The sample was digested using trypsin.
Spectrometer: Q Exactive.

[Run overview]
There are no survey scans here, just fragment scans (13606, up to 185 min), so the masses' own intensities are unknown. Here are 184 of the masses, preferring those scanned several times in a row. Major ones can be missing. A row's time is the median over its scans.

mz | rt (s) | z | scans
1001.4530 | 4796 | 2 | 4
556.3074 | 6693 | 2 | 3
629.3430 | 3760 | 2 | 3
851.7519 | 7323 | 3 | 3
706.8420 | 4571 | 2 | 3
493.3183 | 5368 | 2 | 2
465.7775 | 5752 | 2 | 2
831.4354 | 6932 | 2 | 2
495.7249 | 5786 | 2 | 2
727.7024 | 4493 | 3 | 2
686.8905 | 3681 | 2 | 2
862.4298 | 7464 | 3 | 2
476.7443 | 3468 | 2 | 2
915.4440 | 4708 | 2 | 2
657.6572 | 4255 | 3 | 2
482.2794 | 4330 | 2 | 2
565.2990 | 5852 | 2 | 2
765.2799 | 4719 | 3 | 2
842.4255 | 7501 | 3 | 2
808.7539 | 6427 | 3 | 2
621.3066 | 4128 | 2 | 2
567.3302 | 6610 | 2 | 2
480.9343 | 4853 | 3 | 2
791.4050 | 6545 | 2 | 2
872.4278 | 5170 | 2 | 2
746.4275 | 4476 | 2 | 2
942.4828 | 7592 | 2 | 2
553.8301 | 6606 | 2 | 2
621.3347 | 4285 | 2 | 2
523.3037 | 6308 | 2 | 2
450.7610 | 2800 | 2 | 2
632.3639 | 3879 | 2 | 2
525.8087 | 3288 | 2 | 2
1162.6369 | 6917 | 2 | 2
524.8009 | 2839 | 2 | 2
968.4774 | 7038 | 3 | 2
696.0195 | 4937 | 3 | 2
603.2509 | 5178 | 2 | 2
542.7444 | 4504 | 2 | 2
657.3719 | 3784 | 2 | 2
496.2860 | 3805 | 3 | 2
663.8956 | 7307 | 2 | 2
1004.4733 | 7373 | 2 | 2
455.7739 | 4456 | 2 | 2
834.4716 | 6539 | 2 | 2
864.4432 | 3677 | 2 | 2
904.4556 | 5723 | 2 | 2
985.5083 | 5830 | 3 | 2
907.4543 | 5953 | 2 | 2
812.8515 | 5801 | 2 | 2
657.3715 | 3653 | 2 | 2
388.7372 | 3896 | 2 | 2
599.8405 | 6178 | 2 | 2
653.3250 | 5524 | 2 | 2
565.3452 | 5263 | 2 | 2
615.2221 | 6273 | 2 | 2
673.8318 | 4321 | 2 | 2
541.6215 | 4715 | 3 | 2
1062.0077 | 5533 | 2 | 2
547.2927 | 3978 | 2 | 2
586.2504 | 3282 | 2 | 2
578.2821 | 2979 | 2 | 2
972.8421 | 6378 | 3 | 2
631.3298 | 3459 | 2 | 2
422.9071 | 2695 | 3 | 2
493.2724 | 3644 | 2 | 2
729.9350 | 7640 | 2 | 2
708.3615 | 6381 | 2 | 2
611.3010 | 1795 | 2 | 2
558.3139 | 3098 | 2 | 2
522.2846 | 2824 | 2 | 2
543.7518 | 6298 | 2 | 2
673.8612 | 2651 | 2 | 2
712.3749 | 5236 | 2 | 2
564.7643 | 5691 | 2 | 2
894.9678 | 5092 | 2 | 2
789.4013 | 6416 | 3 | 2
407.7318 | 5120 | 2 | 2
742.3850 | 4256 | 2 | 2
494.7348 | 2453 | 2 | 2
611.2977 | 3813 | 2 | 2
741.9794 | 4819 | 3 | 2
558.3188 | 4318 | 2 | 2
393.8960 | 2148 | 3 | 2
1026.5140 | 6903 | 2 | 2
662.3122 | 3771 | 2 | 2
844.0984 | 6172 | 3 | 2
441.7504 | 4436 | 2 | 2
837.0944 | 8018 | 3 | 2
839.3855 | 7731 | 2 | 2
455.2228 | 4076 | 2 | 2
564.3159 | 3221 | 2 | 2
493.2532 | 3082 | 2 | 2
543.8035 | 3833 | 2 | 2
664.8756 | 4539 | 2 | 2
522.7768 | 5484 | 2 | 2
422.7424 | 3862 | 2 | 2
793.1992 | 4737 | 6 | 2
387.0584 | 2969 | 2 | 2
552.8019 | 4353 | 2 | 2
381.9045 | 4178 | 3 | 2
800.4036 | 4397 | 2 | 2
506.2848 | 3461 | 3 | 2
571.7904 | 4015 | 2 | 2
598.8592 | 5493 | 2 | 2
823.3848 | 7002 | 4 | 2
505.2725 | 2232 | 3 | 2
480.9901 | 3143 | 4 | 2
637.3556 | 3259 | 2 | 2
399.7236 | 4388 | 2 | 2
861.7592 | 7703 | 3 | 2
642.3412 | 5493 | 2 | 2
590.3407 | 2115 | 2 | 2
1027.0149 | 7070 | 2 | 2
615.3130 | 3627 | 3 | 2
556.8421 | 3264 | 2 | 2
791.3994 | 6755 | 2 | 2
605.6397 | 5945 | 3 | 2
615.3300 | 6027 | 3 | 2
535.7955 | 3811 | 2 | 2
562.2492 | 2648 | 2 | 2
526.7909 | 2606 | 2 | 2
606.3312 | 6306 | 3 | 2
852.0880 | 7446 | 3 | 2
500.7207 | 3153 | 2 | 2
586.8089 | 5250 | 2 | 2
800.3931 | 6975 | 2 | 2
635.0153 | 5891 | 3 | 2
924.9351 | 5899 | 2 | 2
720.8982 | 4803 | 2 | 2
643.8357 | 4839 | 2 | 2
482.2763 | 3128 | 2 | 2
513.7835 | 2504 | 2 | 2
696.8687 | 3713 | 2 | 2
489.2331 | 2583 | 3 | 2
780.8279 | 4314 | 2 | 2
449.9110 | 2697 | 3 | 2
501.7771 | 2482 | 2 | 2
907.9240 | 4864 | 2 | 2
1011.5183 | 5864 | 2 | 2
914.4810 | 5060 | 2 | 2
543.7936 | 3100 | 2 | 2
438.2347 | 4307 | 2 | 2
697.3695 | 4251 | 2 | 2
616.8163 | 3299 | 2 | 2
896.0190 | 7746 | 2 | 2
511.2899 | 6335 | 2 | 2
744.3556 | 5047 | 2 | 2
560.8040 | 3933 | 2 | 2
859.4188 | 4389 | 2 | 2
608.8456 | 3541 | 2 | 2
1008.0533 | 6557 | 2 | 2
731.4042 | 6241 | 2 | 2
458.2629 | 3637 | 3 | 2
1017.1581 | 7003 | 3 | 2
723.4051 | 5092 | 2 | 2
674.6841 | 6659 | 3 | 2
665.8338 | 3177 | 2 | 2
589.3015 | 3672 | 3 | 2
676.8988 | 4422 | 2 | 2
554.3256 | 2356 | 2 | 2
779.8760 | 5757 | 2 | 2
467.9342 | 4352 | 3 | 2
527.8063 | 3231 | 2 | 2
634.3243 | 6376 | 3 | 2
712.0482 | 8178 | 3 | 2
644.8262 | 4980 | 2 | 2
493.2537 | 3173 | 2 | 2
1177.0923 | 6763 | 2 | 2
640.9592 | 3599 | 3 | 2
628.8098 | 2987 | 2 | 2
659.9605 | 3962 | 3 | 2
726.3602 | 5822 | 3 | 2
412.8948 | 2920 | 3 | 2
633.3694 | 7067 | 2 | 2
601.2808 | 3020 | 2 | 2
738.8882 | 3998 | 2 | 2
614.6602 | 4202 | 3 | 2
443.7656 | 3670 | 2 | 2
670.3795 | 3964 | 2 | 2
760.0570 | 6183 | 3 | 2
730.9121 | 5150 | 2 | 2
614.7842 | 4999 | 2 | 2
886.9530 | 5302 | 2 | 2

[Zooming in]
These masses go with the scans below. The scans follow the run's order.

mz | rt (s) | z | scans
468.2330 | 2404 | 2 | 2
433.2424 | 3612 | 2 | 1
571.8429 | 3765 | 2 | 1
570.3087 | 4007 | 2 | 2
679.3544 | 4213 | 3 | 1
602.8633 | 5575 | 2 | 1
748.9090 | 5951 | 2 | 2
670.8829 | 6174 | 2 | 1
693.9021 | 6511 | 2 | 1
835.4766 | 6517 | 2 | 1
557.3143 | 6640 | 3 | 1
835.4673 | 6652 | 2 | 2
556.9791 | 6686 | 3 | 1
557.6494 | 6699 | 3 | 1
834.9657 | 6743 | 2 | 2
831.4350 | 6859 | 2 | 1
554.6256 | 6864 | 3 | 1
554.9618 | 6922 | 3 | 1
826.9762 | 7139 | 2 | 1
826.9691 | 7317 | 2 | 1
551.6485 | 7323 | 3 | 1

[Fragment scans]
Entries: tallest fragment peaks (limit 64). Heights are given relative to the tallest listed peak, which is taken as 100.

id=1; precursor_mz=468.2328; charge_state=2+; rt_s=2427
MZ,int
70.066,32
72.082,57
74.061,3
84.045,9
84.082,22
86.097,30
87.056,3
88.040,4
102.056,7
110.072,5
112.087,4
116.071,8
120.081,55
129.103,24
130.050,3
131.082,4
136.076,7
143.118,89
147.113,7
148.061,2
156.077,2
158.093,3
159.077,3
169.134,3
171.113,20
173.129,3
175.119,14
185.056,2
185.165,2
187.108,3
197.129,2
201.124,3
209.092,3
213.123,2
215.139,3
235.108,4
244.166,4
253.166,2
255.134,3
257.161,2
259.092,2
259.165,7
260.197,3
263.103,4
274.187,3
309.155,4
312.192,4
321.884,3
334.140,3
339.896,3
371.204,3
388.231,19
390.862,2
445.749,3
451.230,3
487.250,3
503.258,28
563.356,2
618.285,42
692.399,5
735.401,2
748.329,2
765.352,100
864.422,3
Fragment matches:
y1 +R	175.119
y2 +V	274.187
y3 +N	388.231
y4 +D	503.258
y5 +D	618.285
y6 +F	765.352
y7 +V	864.422
b2 +AV	171.113
y1-NH3	158.093
y2-NH3	257.161
y3-NH3	371.204
y6-NH3	748.329
a2	143.118
int(FD-CO)	235.108
int(FD)	263.103
imm(V)	72.082
imm(N)	87.056
imm(D)	88.040
imm(R-NH3)	112.087
imm(F)	120.081
Top hit: AVFDDNVR
Assignment confidence: 99%

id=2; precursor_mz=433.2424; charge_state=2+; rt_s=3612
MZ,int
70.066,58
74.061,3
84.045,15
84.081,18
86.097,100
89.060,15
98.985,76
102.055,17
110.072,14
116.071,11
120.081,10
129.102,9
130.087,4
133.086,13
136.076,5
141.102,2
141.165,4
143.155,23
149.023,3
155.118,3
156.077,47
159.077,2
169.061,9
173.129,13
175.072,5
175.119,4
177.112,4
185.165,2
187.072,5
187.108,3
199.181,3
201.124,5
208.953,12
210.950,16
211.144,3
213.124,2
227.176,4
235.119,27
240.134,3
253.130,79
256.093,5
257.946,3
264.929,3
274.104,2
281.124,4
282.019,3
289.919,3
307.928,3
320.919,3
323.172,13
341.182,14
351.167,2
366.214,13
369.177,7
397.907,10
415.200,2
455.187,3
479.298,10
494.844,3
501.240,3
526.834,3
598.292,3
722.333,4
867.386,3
Fragment matches:
y1 +H	156.077
y2 +P	253.130
y3 +L	366.214
y4 +L	479.298
b2 +EG	187.072
b3 +S	274.104
y2-H2O	235.119
b2-H2O	169.061
b3-H2O	256.093
b4-H2O	369.177
a1	102.055
a2	159.077
int(SL-CO)	173.129
int(LL-CO)	199.181
int(SL)	201.124
int(LP)	211.144
int(LL)	227.176
imm(P)	70.066
imm(E-H2O)	84.045
imm(L/I)	86.097
imm(H)	110.072
Top hit: EGSLLLPH
Assignment confidence: 99%

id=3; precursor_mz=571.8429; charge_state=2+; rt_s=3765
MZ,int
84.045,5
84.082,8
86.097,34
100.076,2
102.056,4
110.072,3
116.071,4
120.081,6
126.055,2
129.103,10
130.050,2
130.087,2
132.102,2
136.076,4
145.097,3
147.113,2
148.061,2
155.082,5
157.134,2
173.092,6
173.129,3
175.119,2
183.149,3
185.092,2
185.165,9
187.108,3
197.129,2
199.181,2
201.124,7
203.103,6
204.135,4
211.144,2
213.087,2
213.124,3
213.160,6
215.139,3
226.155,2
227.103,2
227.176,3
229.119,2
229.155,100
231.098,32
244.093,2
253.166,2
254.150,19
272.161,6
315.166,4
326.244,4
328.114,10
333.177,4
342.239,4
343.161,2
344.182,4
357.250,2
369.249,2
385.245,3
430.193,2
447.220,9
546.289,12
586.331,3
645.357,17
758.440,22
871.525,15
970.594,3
Fragment matches:
y1 +K	147.113
y2 +G	204.135
y3 +E	333.177
y4 +N	447.220
y5 +V	546.289
y6 +V	645.357
y7 +L	758.440
y8 +I	871.525
y9 +V	970.594
b2 +AT	173.092
b3 +V	272.161
b4 +I	385.245
y1-H2O	129.103
y1-NH3	130.087
y2-NH3	187.108
y3-H2O	315.166
y4-NH3	430.193
b2-H2O	155.082
b3-H2O	254.150
a2	145.097
a4	357.250
int(VIL)	326.244
int(VNE)	343.161
imm(E-H2O)	84.045
imm(K-NH3)	84.082
imm(L/I)	86.097
imm(E)	102.056
Top hit: ATVILVVNEGK
Assignment confidence: 99%

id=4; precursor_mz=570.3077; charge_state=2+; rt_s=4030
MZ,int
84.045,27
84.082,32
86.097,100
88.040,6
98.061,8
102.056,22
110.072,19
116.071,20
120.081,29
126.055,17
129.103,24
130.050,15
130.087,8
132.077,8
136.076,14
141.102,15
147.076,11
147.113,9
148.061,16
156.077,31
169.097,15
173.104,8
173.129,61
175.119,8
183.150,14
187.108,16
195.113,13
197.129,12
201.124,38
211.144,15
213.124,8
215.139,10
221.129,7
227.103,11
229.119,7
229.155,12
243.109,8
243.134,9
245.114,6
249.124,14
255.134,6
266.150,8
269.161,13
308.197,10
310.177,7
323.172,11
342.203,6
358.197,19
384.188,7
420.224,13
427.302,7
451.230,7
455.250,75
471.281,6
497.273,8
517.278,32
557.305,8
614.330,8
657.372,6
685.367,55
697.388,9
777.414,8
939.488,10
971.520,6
Fragment matches:
y1 +H	156.077
y2 +L	269.161
y3 +D	384.188
y4 +L	497.273
y6 +SL	697.388
y8 +NQ	939.488
b2 +TV	201.124
a2	173.129
int(LLD)	342.203
imm(Q-NH3)	84.045
imm(L/I)	86.097
imm(D)	88.040
imm(H)	110.072
Top hit: TVNQSLLDLH
Assignment confidence: 85%

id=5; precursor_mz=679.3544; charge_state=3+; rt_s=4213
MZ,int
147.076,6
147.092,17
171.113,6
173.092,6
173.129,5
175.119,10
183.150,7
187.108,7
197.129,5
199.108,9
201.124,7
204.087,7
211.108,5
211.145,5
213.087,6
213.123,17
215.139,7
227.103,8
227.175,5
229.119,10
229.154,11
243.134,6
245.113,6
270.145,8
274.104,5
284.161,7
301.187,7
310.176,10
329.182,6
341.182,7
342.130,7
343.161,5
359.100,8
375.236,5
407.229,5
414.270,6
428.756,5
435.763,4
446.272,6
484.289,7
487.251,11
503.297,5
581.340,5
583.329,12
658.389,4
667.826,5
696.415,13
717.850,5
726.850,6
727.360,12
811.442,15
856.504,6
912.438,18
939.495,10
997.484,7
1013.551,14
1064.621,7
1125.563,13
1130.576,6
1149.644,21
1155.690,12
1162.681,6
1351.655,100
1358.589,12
Fragment matches:
y1 +R	175.119
y3 +SI	375.236
y4 +A	446.272
y5 +H	583.329
y6 +I	696.415
y7 +D	811.442
y8 +Q	939.495
y10 +DA	1125.563
y12 +PE	1351.655
y13++ +T	726.850
b2 +IG	171.113
b4 +TG	329.182
y12-NH3++	667.826
y13-H2O++	717.850
a4	301.187
int(ATP)	270.145
int(AATP)	341.182
int(PED)	342.130
Top hit: IGTGLAATPEDAQDIHASIR
Assignment confidence: 99%

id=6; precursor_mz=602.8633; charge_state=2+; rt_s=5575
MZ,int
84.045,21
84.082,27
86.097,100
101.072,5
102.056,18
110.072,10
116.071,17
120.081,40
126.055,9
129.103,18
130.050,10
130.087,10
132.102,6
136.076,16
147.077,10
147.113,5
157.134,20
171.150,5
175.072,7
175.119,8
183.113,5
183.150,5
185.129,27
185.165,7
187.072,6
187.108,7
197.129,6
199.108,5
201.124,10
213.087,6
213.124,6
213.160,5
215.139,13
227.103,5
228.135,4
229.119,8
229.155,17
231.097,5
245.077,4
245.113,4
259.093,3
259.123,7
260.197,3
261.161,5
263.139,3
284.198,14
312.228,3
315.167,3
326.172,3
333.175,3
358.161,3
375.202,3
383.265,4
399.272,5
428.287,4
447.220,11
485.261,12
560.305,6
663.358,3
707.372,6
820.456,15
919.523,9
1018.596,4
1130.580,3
Fragment matches:
y1 +K	147.113
y3 +EG	333.175
y4 +N	447.220
y5 +I	560.305
y6 +F	707.372
y7 +L	820.456
y8 +V	919.523
y9 +V	1018.596
b2 +AI	185.129
b3 +V	284.198
b4 +V	383.265
y1-H2O	129.103
y1-NH3	130.087
y2-NH3	187.108
y3-H2O	315.167
a2	157.134
int(IV-CO)	185.165
int(EG)	187.072
int(IV)	213.160
int(IN)	228.135
int(LF)	261.161
int(IVV)	312.228
int(FIN)	375.202
imm(E-H2O)	84.045
imm(K-NH3)	84.082
imm(L/I)	86.097
imm(E)	102.056
imm(F)	120.081
Top hit: AIVVLFINEGK at M+2
Assignment confidence: 99%

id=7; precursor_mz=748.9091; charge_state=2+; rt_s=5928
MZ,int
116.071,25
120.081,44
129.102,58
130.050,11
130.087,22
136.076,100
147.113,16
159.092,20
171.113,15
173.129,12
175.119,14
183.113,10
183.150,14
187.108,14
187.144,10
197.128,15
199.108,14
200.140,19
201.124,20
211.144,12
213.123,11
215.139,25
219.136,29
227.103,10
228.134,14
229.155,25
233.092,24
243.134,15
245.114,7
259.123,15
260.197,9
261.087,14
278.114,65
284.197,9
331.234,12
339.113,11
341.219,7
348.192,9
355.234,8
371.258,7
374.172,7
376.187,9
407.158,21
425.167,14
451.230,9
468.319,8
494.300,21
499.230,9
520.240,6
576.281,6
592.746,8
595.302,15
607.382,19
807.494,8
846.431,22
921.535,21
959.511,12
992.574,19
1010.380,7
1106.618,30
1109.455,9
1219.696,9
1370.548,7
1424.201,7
Fragment matches:
y1 +K	147.113
y2 +L	260.197
y3 +A	331.234
y4 +Y	494.300
y5 +L	607.382
y7 +SI	807.494
y8 +N	921.535
y9 +A	992.574
y10 +N	1106.618
y11 +L	1219.696
b2 +YN	278.114
b5 +LNA	576.281
y1-H2O	129.102
y1-NH3	130.087
b2-NH3	261.087
b3-NH3	374.172
int(LYA)	348.192
imm(Y)	136.076
Top hit: YNLNANSILYALK
Assignment confidence: 99%

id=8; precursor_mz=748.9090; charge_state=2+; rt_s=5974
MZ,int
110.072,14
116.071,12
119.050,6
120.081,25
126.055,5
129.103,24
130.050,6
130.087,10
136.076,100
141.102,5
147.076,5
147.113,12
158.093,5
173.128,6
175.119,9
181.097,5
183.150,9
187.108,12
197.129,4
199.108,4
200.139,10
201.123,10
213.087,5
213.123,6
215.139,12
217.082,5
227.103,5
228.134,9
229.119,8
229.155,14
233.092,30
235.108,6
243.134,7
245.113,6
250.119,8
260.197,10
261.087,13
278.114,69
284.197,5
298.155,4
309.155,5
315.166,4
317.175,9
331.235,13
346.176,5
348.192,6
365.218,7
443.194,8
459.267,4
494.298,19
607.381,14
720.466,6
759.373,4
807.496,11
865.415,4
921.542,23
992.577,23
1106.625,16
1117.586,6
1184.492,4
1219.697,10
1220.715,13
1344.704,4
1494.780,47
The same precursor as scan 7. The peaks in common include scan 7's y3, y4, y5, y7, y8, y9, y10 and y11.
Fragment matches:
y1 +K	147.113
y2 +L	260.197
y3 +A	331.235
y4 +Y	494.298
y5 +L	607.381
y6 +I	720.466
y7 +S	807.496
y8 +N	921.542
y9 +A	992.577
y10 +N	1106.625
y11 +L	1219.697
b2 +YN	278.114
y1-H2O	129.103
y1-NH3	130.087
b2-NH3	261.087
a2	250.119
int(SI-CO)	173.128
int(NL-CO)	200.139
int(SI)	201.123
int(NL)	228.134
int(YA)	235.108
int(NSI)	315.166
int(LYA)	348.192
imm(Y)	136.076
Top hit: YNLNANSILYALK
Assignment confidence: 99%

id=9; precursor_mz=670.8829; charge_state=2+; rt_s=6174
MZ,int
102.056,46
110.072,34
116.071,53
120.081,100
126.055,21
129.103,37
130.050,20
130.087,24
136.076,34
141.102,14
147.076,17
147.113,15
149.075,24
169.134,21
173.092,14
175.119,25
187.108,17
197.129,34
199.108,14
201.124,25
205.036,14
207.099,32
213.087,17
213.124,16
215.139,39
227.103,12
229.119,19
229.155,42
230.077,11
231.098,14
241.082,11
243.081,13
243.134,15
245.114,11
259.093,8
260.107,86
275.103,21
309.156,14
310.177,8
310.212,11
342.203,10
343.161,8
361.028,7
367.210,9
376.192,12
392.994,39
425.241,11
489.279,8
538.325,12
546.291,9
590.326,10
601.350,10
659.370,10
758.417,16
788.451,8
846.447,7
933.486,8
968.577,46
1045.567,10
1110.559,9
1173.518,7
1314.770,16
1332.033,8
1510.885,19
Fragment matches:
y1 +K	147.113
y5	546.291
y6 +I	659.370
y9 +PVL	968.577
b2 +MQ	260.107
y1-H2O	129.103
y1-NH3	130.087
y2-NH3	187.108
b2-NH3	243.081
Top hit: MQLPVLIDLNGK
Assignment confidence: 85%

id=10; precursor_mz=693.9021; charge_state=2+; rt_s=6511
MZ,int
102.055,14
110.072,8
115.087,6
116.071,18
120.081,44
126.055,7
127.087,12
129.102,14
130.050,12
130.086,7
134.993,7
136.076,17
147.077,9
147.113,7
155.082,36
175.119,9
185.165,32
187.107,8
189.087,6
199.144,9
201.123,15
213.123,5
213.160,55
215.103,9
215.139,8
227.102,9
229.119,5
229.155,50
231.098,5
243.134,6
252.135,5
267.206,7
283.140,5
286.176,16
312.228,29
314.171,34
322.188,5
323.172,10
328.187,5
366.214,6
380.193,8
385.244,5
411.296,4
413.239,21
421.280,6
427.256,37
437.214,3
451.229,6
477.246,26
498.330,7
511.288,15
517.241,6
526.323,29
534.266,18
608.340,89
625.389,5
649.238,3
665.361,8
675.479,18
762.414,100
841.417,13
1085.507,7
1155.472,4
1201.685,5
Fragment matches:
y2 +PL	229.155
y3 +G	286.176
y5 +PQ	511.288
y6 +P	608.340
y7 +G	665.361
y8 +P	762.414
b2 +VL	213.160
b3 +V	312.228
b4 +V	411.296
b5 +D	526.323
b6 +V	625.389
a2	185.165
a5	498.330
int(PG-CO)	127.087
int(PG)	155.082
int(VD-CO)	187.107
int(VV)	199.144
int(VD)	215.103
int(PGP)	252.135
int(PQG)	283.140
int(VVD)	314.171
int(PPQ)	323.172
int(GPPQ)	380.193
int(VVDV)	413.239
int(LVVD)	427.256
int(PGPPQ)	477.246
int(PGPPQG)	534.266
Top hit: VLVVDVPGPPQGPL
Assignment confidence: 99%

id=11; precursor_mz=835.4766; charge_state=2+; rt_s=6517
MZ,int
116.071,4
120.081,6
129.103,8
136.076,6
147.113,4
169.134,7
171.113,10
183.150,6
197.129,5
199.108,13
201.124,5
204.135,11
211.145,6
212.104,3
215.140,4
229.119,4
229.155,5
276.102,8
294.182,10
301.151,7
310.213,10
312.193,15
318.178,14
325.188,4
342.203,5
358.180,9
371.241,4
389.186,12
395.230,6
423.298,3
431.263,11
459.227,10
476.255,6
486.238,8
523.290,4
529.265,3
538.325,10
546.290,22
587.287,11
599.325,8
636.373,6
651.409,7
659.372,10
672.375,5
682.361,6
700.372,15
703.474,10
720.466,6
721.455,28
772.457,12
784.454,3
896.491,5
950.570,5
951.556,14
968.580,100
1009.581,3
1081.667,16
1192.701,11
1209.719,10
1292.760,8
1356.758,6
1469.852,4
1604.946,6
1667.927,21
Fragment matches:
y1 +K	147.113
y2 +G	204.135
y3 +N	318.178
y4 +L	431.263
y5 +D	546.290
y6 +I	659.372
y7 +L	772.457
y9 +PV	968.580
y10 +L	1081.667
y11 +Q	1209.719
y12 +M(ox)	1356.758
y13 +L	1469.852
b2 +TP	199.108
b3 +L	312.193
b4 +M(ox)	459.227
b5 +Q	587.287
b6 +L	700.372
b8 +PV	896.491
b9 +L	1009.581
y1-H2O	129.103
y3-NH3	301.151
y5-NH3	529.265
y9-H2O	950.570
y9-NH3	951.556
y11-NH3	1192.701
y12-CH4SO	1292.760
b3-H2O	294.182
b4-CH4SO	395.230
b5-CH4SO	523.290
b6-CH4SO	636.373
b6-H2O	682.361
a2	171.113
a6	672.375
int(PV-CO)	169.134
int(PL-CO)	183.150
int(PV)	197.129
int(ID-CO)	201.124
int(PL)	211.145
int(ID)	229.119
int(M(ox)Q)	276.102
int(LPV)	310.213
int(LID)	342.203
int(PLM(ox))	358.180
int(LM(ox)Q)	389.186
int(LPVL)	423.298
int(PLM(ox)Q)	486.238
int(PVLID)	538.325
int(PLM(ox)QL)	599.325
int(PVLIDL)	651.409
Top hit: TPLM(ox)QLPVLIDLNGK at M+2
Assignment confidence: 99%

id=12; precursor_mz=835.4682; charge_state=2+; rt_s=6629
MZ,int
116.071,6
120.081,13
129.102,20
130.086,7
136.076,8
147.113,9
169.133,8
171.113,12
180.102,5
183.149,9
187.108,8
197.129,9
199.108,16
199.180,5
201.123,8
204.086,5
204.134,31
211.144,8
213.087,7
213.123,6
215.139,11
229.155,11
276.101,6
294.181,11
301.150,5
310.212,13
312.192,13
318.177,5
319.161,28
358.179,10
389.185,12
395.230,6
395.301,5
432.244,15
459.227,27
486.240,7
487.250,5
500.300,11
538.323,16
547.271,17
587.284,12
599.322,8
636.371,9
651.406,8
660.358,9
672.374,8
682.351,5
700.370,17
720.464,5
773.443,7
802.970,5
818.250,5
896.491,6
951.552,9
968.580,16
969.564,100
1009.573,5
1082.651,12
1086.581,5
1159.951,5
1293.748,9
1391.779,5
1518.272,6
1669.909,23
Fragment matches:
y1 +K	147.113
y2 +G	204.134
y3 +N(deam)	319.161
y4 +L	432.244
y5 +D	547.271
y6 +I	660.358
y7 +L	773.443
y9 +PV	969.564
y10 +L	1082.651
b2 +TP	199.108
b3 +L	312.192
b4 +M(ox)	459.227
b5 +Q	587.284
b6 +L	700.370
b8 +PV	896.491
b9 +L	1009.573
y1-H2O	129.102
y1-NH3	130.086
y2-NH3	187.108
y3-H2O	301.150
y9-H2O	951.552
y12-CH4SO	1293.748
b3-H2O	294.181
b4-CH4SO	395.230
b6-CH4SO	636.371
a2	171.113
a6	672.374
precursor-CH4SO++	802.970
int(PV-CO)	169.133
int(PL-CO)	183.149
int(PV)	197.129
int(PL)	211.144
int(M(ox)Q)	276.101
int(LPV)	310.212
int(PLM(ox))	358.179
int(LM(ox)Q)	389.185
int(PLM(ox)Q)	486.240
int(PVLID)	538.323
int(PLM(ox)QL)	599.322
int(PVLIDL)	651.406
Top hit: TPLM(ox)QLPVLIDLN(deam)GK at M+1
Assignment confidence: 90%

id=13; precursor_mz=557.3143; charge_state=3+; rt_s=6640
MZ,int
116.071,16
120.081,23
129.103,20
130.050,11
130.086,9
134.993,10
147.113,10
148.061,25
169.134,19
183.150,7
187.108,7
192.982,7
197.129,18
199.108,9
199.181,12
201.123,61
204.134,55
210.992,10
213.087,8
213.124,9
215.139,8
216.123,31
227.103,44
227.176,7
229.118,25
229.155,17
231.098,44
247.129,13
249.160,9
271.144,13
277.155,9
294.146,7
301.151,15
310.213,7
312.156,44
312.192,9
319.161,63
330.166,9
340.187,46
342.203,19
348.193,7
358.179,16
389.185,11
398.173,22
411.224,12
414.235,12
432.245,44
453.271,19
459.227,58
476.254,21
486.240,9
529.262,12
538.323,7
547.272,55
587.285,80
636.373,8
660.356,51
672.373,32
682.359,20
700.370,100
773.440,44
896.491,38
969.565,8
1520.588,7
Fragment matches:
y1 +K	147.113
y2 +G	204.134
y3 +N(deam)	319.161
y4 +L	432.245
y5 +D	547.272
y6 +I	660.356
y7 +L	773.440
y9 +PV	969.565
b2 +TP	199.108
b3 +L	312.192
b4 +M(ox)	459.227
b5 +Q	587.285
b6 +L	700.370
b8 +PV	896.491
y1-H2O	129.103
y1-NH3	130.086
y2-NH3	187.108
y3-H2O	301.151
y4-H2O	414.235
y5-H2O	529.262
b6-CH4SO	636.373
b6-H2O	682.359
a6	672.373
int(PV-CO)	169.134
int(PV)	197.129
int(LI-CO)	199.181
int(ID-CO)	201.123
int(LI)	227.176
int(ID)	229.118
int(LPV)	310.213
int(LID)	342.203
int(PLM(ox))	358.179
int(LM(ox)Q)	389.185
int(PLM(ox)Q)	486.240
int(PVLID)	538.323
Top hit: TPLM(ox)QLPVLIDLN(deam)GK at M+1
Assignment confidence: 90%

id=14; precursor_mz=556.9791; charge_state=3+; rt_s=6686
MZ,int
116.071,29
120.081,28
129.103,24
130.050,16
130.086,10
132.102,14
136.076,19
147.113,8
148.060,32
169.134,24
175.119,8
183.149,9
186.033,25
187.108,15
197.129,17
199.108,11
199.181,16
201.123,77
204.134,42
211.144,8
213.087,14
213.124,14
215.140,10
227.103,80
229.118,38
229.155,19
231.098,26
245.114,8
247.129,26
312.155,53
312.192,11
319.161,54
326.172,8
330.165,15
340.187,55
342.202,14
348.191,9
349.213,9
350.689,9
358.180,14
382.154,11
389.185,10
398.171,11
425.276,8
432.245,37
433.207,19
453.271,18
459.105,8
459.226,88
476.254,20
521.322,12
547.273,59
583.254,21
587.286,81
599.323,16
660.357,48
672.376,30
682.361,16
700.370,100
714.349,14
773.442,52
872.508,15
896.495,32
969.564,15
Fragment matches:
y1 +K	147.113
y2 +G	204.134
y3 +N(deam)	319.161
y4 +L	432.245
y5 +D	547.273
y6 +I	660.357
y7 +L	773.442
y8 +V	872.508
y9 +P	969.564
b2 +TP	199.108
b3 +L	312.192
b4 +M(ox)	459.226
b5 +Q	587.286
b6 +L	700.370
b8 +PV	896.495
y1-H2O	129.103
y1-NH3	130.086
y2-NH3	187.108
b6-H2O	682.361
a6	672.376
int(PV-CO)	169.134
int(PL-CO)	183.149
int(PV)	197.129
int(ID-CO)	201.123
int(PL)	211.144
int(ID)	229.118
int(LID)	342.202
int(PLM(ox))	358.180
int(LM(ox)Q)	389.185
int(PLM(ox)QL)	599.323
Top hit: TPLM(ox)QLPVLIDLN(deam)GK
Assignment confidence: 99%

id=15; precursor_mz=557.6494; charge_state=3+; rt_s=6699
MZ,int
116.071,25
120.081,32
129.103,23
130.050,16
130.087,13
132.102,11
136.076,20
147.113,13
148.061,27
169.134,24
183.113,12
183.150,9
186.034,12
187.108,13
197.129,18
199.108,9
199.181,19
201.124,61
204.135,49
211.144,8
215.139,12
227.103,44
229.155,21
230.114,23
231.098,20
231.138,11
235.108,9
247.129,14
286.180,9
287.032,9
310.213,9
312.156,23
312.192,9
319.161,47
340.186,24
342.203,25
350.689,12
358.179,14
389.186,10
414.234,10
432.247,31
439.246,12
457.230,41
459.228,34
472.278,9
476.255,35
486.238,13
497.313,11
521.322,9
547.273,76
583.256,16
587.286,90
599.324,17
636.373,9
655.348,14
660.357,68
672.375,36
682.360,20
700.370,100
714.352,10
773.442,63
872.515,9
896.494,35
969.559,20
Fragment matches:
y1 +K	147.113
y2 +G	204.135
y3 +N(deam)	319.161
y4 +L	432.247
y5 +D	547.273
y6 +I	660.357
y7 +L	773.442
y8 +V	872.515
y9 +P	969.559
b2 +TP	199.108
b3 +L	312.192
b4 +M(ox)	459.228
b5 +Q	587.286
b6 +L	700.370
b8 +PV	896.494
y1-H2O	129.103
y1-NH3	130.087
y2-NH3	187.108
y4-H2O	414.234
b6-CH4SO	636.373
b6-H2O	682.360
a6	672.375
int(PV-CO)	169.134
int(PL-CO)	183.150
int(PV)	197.129
int(PL)	211.144
int(LPV)	310.213
int(LID)	342.203
int(PLM(ox))	358.179
int(LM(ox)Q)	389.186
int(IDLN(deam))	457.230
int(PLM(ox)Q)	486.238
int(PLM(ox)QL)	599.324
Top hit: TPLM(ox)QLPVLIDLN(deam)GK at M+2
Assignment confidence: 90%

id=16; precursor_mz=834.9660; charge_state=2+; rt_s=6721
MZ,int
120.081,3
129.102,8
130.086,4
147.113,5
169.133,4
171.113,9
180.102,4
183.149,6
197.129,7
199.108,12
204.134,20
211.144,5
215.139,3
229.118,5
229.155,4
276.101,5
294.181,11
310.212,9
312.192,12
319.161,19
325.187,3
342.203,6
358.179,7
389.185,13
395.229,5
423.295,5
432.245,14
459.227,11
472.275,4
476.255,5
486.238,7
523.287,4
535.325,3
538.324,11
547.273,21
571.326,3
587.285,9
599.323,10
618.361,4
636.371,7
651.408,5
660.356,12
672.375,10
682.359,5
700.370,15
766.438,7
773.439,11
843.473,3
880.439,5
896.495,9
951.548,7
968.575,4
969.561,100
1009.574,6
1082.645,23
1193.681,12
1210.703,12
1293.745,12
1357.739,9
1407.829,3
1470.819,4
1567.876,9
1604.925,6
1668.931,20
Same neutral mass as scan 14, in a different charge state. Shared peaks include scan 14's y1, y2, y3, y4, y5, y6, y7 and y9.
Fragment matches:
y1 +K	147.113
y2 +G	204.134
y3 +N(deam)	319.161
y4 +L	432.245
y5 +D	547.273
y6 +I	660.356
y7 +L	773.439
y9 +PV	969.561
y10 +L	1082.645
y11 +Q	1210.703
y12 +M(ox)	1357.739
y13 +L	1470.819
y14 +P	1567.876
b2 +TP	199.108
b3 +L	312.192
b4 +M(ox)	459.227
b5 +Q	587.285
b6 +L	700.370
b8 +PV	896.495
b9 +L	1009.574
y1-H2O	129.102
y1-NH3	130.086
y9-H2O	951.548
y11-NH3	1193.681
y12-CH4SO	1293.745
b3-H2O	294.181
b4-CH4SO	395.229
b5-CH4SO	523.287
b6-CH4SO	636.371
b6-H2O	682.359
a2	171.113
a6	672.375
precursor	1668.931
int(PV-CO)	169.133
int(PL-CO)	183.149
int(PV)	197.129
int(PL)	211.144
int(ID)	229.118
int(M(ox)Q)	276.101
int(LPV)	310.212
int(LID)	342.203
int(PLM(ox))	358.179
int(LM(ox)Q)	389.185
int(LPVL)	423.295
int(PLM(ox)Q)	486.238
int(PVLID)	538.324
int(PLM(ox)QL)	599.323
int(PVLIDL)	651.408
Top hit: TPLM(ox)QLPVLIDLN(deam)GK
Assignment confidence: 99%

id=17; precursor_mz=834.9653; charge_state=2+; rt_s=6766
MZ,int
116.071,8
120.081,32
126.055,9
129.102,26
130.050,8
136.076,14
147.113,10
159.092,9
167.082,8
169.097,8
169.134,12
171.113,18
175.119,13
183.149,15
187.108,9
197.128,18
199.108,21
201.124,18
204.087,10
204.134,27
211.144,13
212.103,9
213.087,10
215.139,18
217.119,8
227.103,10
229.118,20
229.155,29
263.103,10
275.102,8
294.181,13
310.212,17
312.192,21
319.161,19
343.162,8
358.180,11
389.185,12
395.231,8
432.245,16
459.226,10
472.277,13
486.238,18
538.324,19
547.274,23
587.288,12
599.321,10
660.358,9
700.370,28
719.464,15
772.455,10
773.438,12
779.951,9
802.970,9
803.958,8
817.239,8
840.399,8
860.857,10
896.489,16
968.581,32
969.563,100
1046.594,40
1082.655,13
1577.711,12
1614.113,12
Same neutral mass as scan 14, in a different charge state. The peaks in common include that scan's y1, y2, y3, y4, y5, y6, y7 and y9.
Fragment matches:
y1 +K	147.113
y2 +G	204.134
y3 +N(deam)	319.161
y4 +L	432.245
y5 +D	547.274
y6 +I	660.358
y7 +L	773.438
y9 +PV	969.563
y10 +L	1082.655
b2 +TP	199.108
b3 +L	312.192
b4 +M(ox)	459.226
b5 +Q	587.288
b6 +L	700.370
b8 +PV	896.489
y1-H2O	129.102
y2-NH3	187.108
b3-H2O	294.181
b4-CH4SO	395.231
a2	171.113
precursor-CH4SO++	802.970
int(LPV)	310.212
int(PLM(ox))	358.180
int(LM(ox)Q)	389.185
int(PLM(ox)Q)	486.238
int(PVLID)	538.324
int(PLM(ox)QL)	599.321
Top hit: TPLM(ox)QLPVLIDLN(deam)GK
Assignment confidence: 99%

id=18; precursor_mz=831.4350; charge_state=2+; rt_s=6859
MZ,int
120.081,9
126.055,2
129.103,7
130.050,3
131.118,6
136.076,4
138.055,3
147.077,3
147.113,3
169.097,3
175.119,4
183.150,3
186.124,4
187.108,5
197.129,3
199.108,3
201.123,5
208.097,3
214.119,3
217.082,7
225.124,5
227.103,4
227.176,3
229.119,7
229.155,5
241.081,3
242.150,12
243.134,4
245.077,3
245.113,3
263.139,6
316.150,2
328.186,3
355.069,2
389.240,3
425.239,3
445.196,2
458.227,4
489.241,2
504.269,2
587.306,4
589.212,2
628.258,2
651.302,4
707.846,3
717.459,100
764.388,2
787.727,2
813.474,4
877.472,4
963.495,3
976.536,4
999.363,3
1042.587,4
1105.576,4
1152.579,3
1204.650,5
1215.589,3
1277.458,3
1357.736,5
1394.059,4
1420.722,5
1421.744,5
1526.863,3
Fragment matches:
y1 +K	147.113
y3 +LE	389.240
y4 +D	504.269
y5 +M(ox)	651.302
y6 +I	764.388
y7 +L	877.472
y8 +V	976.536
y9 +E	1105.576
y10 +V	1204.650
y12 +SE	1420.722
b2 +LQ	242.150
b4 +SE	458.227
y1-H2O	129.103
y5-CH4SO	587.306
y7-CH4SO	813.474
b2-NH3	225.124
Top hit: LQSEVEVLIM(ox)DLEK
Assignment confidence: 99%

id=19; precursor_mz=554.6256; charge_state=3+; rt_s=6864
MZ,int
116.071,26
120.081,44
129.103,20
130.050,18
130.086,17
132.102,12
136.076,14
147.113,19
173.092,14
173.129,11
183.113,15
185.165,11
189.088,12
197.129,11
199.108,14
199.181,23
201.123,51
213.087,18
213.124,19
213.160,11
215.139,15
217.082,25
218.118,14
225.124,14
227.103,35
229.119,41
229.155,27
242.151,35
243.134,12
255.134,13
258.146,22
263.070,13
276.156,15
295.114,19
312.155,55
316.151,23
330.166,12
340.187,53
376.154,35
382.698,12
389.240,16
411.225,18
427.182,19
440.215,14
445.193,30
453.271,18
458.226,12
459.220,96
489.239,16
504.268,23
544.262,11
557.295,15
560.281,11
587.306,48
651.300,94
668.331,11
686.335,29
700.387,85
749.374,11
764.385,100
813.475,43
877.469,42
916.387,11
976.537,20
The same neutral mass as scan 18, in a different charge state and at about the same time. Recurring here: that scan's b4, y1, y3, y4, y5, y6, y7 and y8.
Fragment matches:
y1 +K	147.113
y2 +E	276.156
y3 +L	389.240
y4 +D	504.268
y5 +M(ox)	651.300
y6 +I	764.385
y6++	382.698
y7 +L	877.469
y8 +V	976.537
b2 +LQ	242.151
b4 +SE	458.226
b5 +V	557.295
b6 +E	686.335
y1-H2O	129.103
y1-NH3	130.086
y2-H2O	258.146
y5-CH4SO	587.306
y6-CH4SO	700.387
y7-CH4SO	813.475
b2-NH3	225.124
b3-NH3	312.155
b4-H2O	440.215
b6-H2O	668.331
int(SEV)	316.151
int(IM(ox)D)	376.154
int(SEVE)	445.193
int(LIM(ox)D)	489.239
Top hit: LQSEVEVLIM(ox)DLEK
Assignment confidence: 99%

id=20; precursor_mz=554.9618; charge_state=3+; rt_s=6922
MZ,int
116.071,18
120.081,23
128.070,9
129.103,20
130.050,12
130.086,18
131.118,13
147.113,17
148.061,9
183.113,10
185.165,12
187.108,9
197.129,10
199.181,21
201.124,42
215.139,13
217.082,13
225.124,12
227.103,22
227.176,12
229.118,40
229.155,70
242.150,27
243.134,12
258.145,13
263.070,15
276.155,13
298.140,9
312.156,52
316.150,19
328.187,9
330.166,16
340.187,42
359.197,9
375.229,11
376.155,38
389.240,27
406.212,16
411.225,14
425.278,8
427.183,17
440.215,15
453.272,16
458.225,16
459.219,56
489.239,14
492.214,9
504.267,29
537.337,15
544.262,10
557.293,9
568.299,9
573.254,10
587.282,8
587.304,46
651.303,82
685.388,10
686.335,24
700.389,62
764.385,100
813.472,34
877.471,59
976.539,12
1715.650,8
Fragment matches:
y1 +K	147.113
y2 +E	276.155
y3 +L	389.240
y4 +D	504.267
y5 +M(ox)	651.303
y6 +I	764.385
y7 +L	877.471
y8 +V	976.539
b2 +LQ	242.150
b4 +SE	458.225
b5 +V	557.293
b6 +E	686.335
y1-H2O	129.103
y1-NH3	130.086
y2-H2O	258.145
y5-CH4SO	587.304
y6-CH4SO	700.389
y7-CH4SO	813.472
b2-NH3	225.124
b3-NH3	312.156
b4-H2O	440.215
int(SEV-H2O)	298.140
int(SEV)	316.150
int(VEV)	328.187
int(IM(ox)D)	376.155
int(LIM(ox)D)	489.239
Top hit: LQSEVEVLIM(ox)DLEK at M+1
Assignment confidence: 99%

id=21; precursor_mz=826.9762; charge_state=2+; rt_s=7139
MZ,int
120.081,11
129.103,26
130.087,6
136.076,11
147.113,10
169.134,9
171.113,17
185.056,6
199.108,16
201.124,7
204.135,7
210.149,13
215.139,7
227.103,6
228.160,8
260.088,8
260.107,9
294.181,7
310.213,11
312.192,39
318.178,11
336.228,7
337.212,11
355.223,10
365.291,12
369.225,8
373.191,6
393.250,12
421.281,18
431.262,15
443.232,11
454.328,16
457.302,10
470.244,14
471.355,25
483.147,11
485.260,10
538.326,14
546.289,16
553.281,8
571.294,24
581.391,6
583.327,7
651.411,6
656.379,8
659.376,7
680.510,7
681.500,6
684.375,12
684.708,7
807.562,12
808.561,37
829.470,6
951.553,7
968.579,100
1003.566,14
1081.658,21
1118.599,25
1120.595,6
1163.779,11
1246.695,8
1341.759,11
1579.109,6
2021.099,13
Fragment matches:
y1 +K	147.113
y2 +G	204.135
y3 +N	318.178
y4 +L	431.262
y5 +D	546.289
y6 +I	659.376
y9 +PVL	968.579
y10 +L	1081.658
b2 +TP	199.108
b3 +L	312.192
b4 +M	443.232
b5 +Q	571.294
b6 +L	684.375
y1-H2O	129.103
y1-NH3	130.087
y9-NH3	951.553
b3-H2O	294.181
b5-H2O	553.281
a2	171.113
a6	656.379
int(LPV)	310.213
int(LMQ)	373.191
int(PLMQ)	470.244
int(PVLID)	538.326
int(PLMQL)	583.327
int(PVLIDL)	651.411
Top hit: TPLMQLPVLIDLNGK at M+1
Assignment confidence: 99%

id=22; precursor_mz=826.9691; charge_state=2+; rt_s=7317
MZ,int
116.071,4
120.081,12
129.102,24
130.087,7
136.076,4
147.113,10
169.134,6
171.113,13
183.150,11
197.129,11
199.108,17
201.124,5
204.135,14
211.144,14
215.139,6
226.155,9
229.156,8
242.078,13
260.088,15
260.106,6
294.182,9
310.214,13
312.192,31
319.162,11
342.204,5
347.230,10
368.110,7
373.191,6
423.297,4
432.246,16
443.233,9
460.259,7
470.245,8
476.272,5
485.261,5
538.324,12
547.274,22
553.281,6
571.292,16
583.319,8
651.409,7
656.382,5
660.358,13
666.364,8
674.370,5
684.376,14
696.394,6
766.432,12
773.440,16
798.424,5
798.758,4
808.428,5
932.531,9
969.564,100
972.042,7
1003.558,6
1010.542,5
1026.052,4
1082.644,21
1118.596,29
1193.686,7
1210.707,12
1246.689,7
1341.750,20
Relative to scan 14, this peptide measures about 15.99 Da lighter. The peaks in common include that scan's y1, y2, y3, y4, y5, y6, y7 and y9. Moved by the same mass: scan 14's b4 to 443.233, b5 to 571.292, b6 to 684.376.
Fragment matches:
y1 +K	147.113
y2 +G	204.135
y3 +N(deam)	319.162
y4 +L	432.246
y5 +D	547.274
y6 +I	660.358
y7 +L	773.440
y9 +PV	969.564
y10 +L	1082.644
y11 +Q	1210.707
y12 +M	1341.750
b2 +TP	199.108
b3 +L	312.192
b4 +M	443.233
b5 +Q	571.292
b6 +L	684.376
y1-H2O	129.102
y1-NH3	130.087
y11-NH3	1193.686
b3-H2O	294.182
b5-H2O	553.281
b6-H2O	666.364
a2	171.113
a6	656.382
int(PV-CO)	169.134
int(PL-CO)	183.150
int(PV)	197.129
int(PL)	211.144
int(MQ)	260.106
int(LPV)	310.214
int(LID)	342.204
int(LMQ)	373.191
int(LPVL)	423.297
int(PLMQ)	470.245
int(PVLID)	538.324
int(PVLIDL)	651.409
Top hit: TPLMQLPVLIDLN(deam)GK
Assignment confidence: 99%

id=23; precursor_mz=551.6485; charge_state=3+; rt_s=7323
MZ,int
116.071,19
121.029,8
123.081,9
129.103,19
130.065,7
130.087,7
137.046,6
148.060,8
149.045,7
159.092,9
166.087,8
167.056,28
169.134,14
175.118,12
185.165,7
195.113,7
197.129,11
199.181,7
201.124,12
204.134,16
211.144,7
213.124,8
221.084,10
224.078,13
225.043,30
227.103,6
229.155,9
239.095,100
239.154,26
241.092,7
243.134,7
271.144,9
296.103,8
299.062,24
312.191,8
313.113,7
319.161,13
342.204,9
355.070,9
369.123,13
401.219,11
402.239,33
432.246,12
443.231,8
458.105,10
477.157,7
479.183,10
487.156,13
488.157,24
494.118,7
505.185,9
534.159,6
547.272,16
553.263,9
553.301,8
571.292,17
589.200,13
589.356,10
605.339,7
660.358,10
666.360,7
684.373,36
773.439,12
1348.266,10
Same neutral mass as scan 22, in a different charge state and at about the same time. Shared peaks include scan 22's b5, b6, y2, y3, y4, y5, y6 and y7.
Fragment matches:
y2 +GK	204.134
y3 +N(deam)	319.161
y4 +L	432.246
y5 +D	547.272
y6 +I	660.358
y7 +L	773.439
b3 +TPL	312.191
b4 +M	443.231
b5 +Q	571.292
b6 +L	684.373
y1-H2O	129.103
y1-NH3	130.087
b6-H2O	666.360
Top hit: TPLMQLPVLIDLN(deam)GK
Assignment confidence: 99%

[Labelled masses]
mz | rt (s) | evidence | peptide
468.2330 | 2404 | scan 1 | AVFDDNVR
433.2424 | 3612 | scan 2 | EGSLLLPH
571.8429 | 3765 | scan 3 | ATVILVVNEGK
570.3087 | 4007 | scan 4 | TVNQSLLDLH
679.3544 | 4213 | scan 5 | IGTGLAATPEDAQDIHASIR
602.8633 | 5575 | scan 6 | AIVVLFINEGK at M+2
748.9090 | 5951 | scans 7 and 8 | YNLNANSILYALK
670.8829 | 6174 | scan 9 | MQLPVLIDLNGK
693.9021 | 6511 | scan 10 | VLVVDVPGPPQGPL
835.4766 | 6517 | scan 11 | TPLM(ox)QLPVLIDLNGK at M+2
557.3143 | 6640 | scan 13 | TPLM(ox)QLPVLIDLN(deam)GK at M+1
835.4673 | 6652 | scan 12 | TPLM(ox)QLPVLIDLN(deam)GK at M+1
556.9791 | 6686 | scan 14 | TPLM(ox)QLPVLIDLN(deam)GK
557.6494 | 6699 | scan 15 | TPLM(ox)QLPVLIDLN(deam)GK at M+2
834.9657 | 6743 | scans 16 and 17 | TPLM(ox)QLPVLIDLN(deam)GK
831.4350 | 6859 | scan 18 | LQSEVEVLIM(ox)DLEK
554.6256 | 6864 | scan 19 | LQSEVEVLIM(ox)DLEK
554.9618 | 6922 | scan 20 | LQSEVEVLIM(ox)DLEK at M+1
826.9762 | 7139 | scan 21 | TPLMQLPVLIDLNGK at M+1
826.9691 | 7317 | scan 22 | TPLMQLPVLIDLN(deam)GK
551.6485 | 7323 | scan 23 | TPLMQLPVLIDLN(deam)GK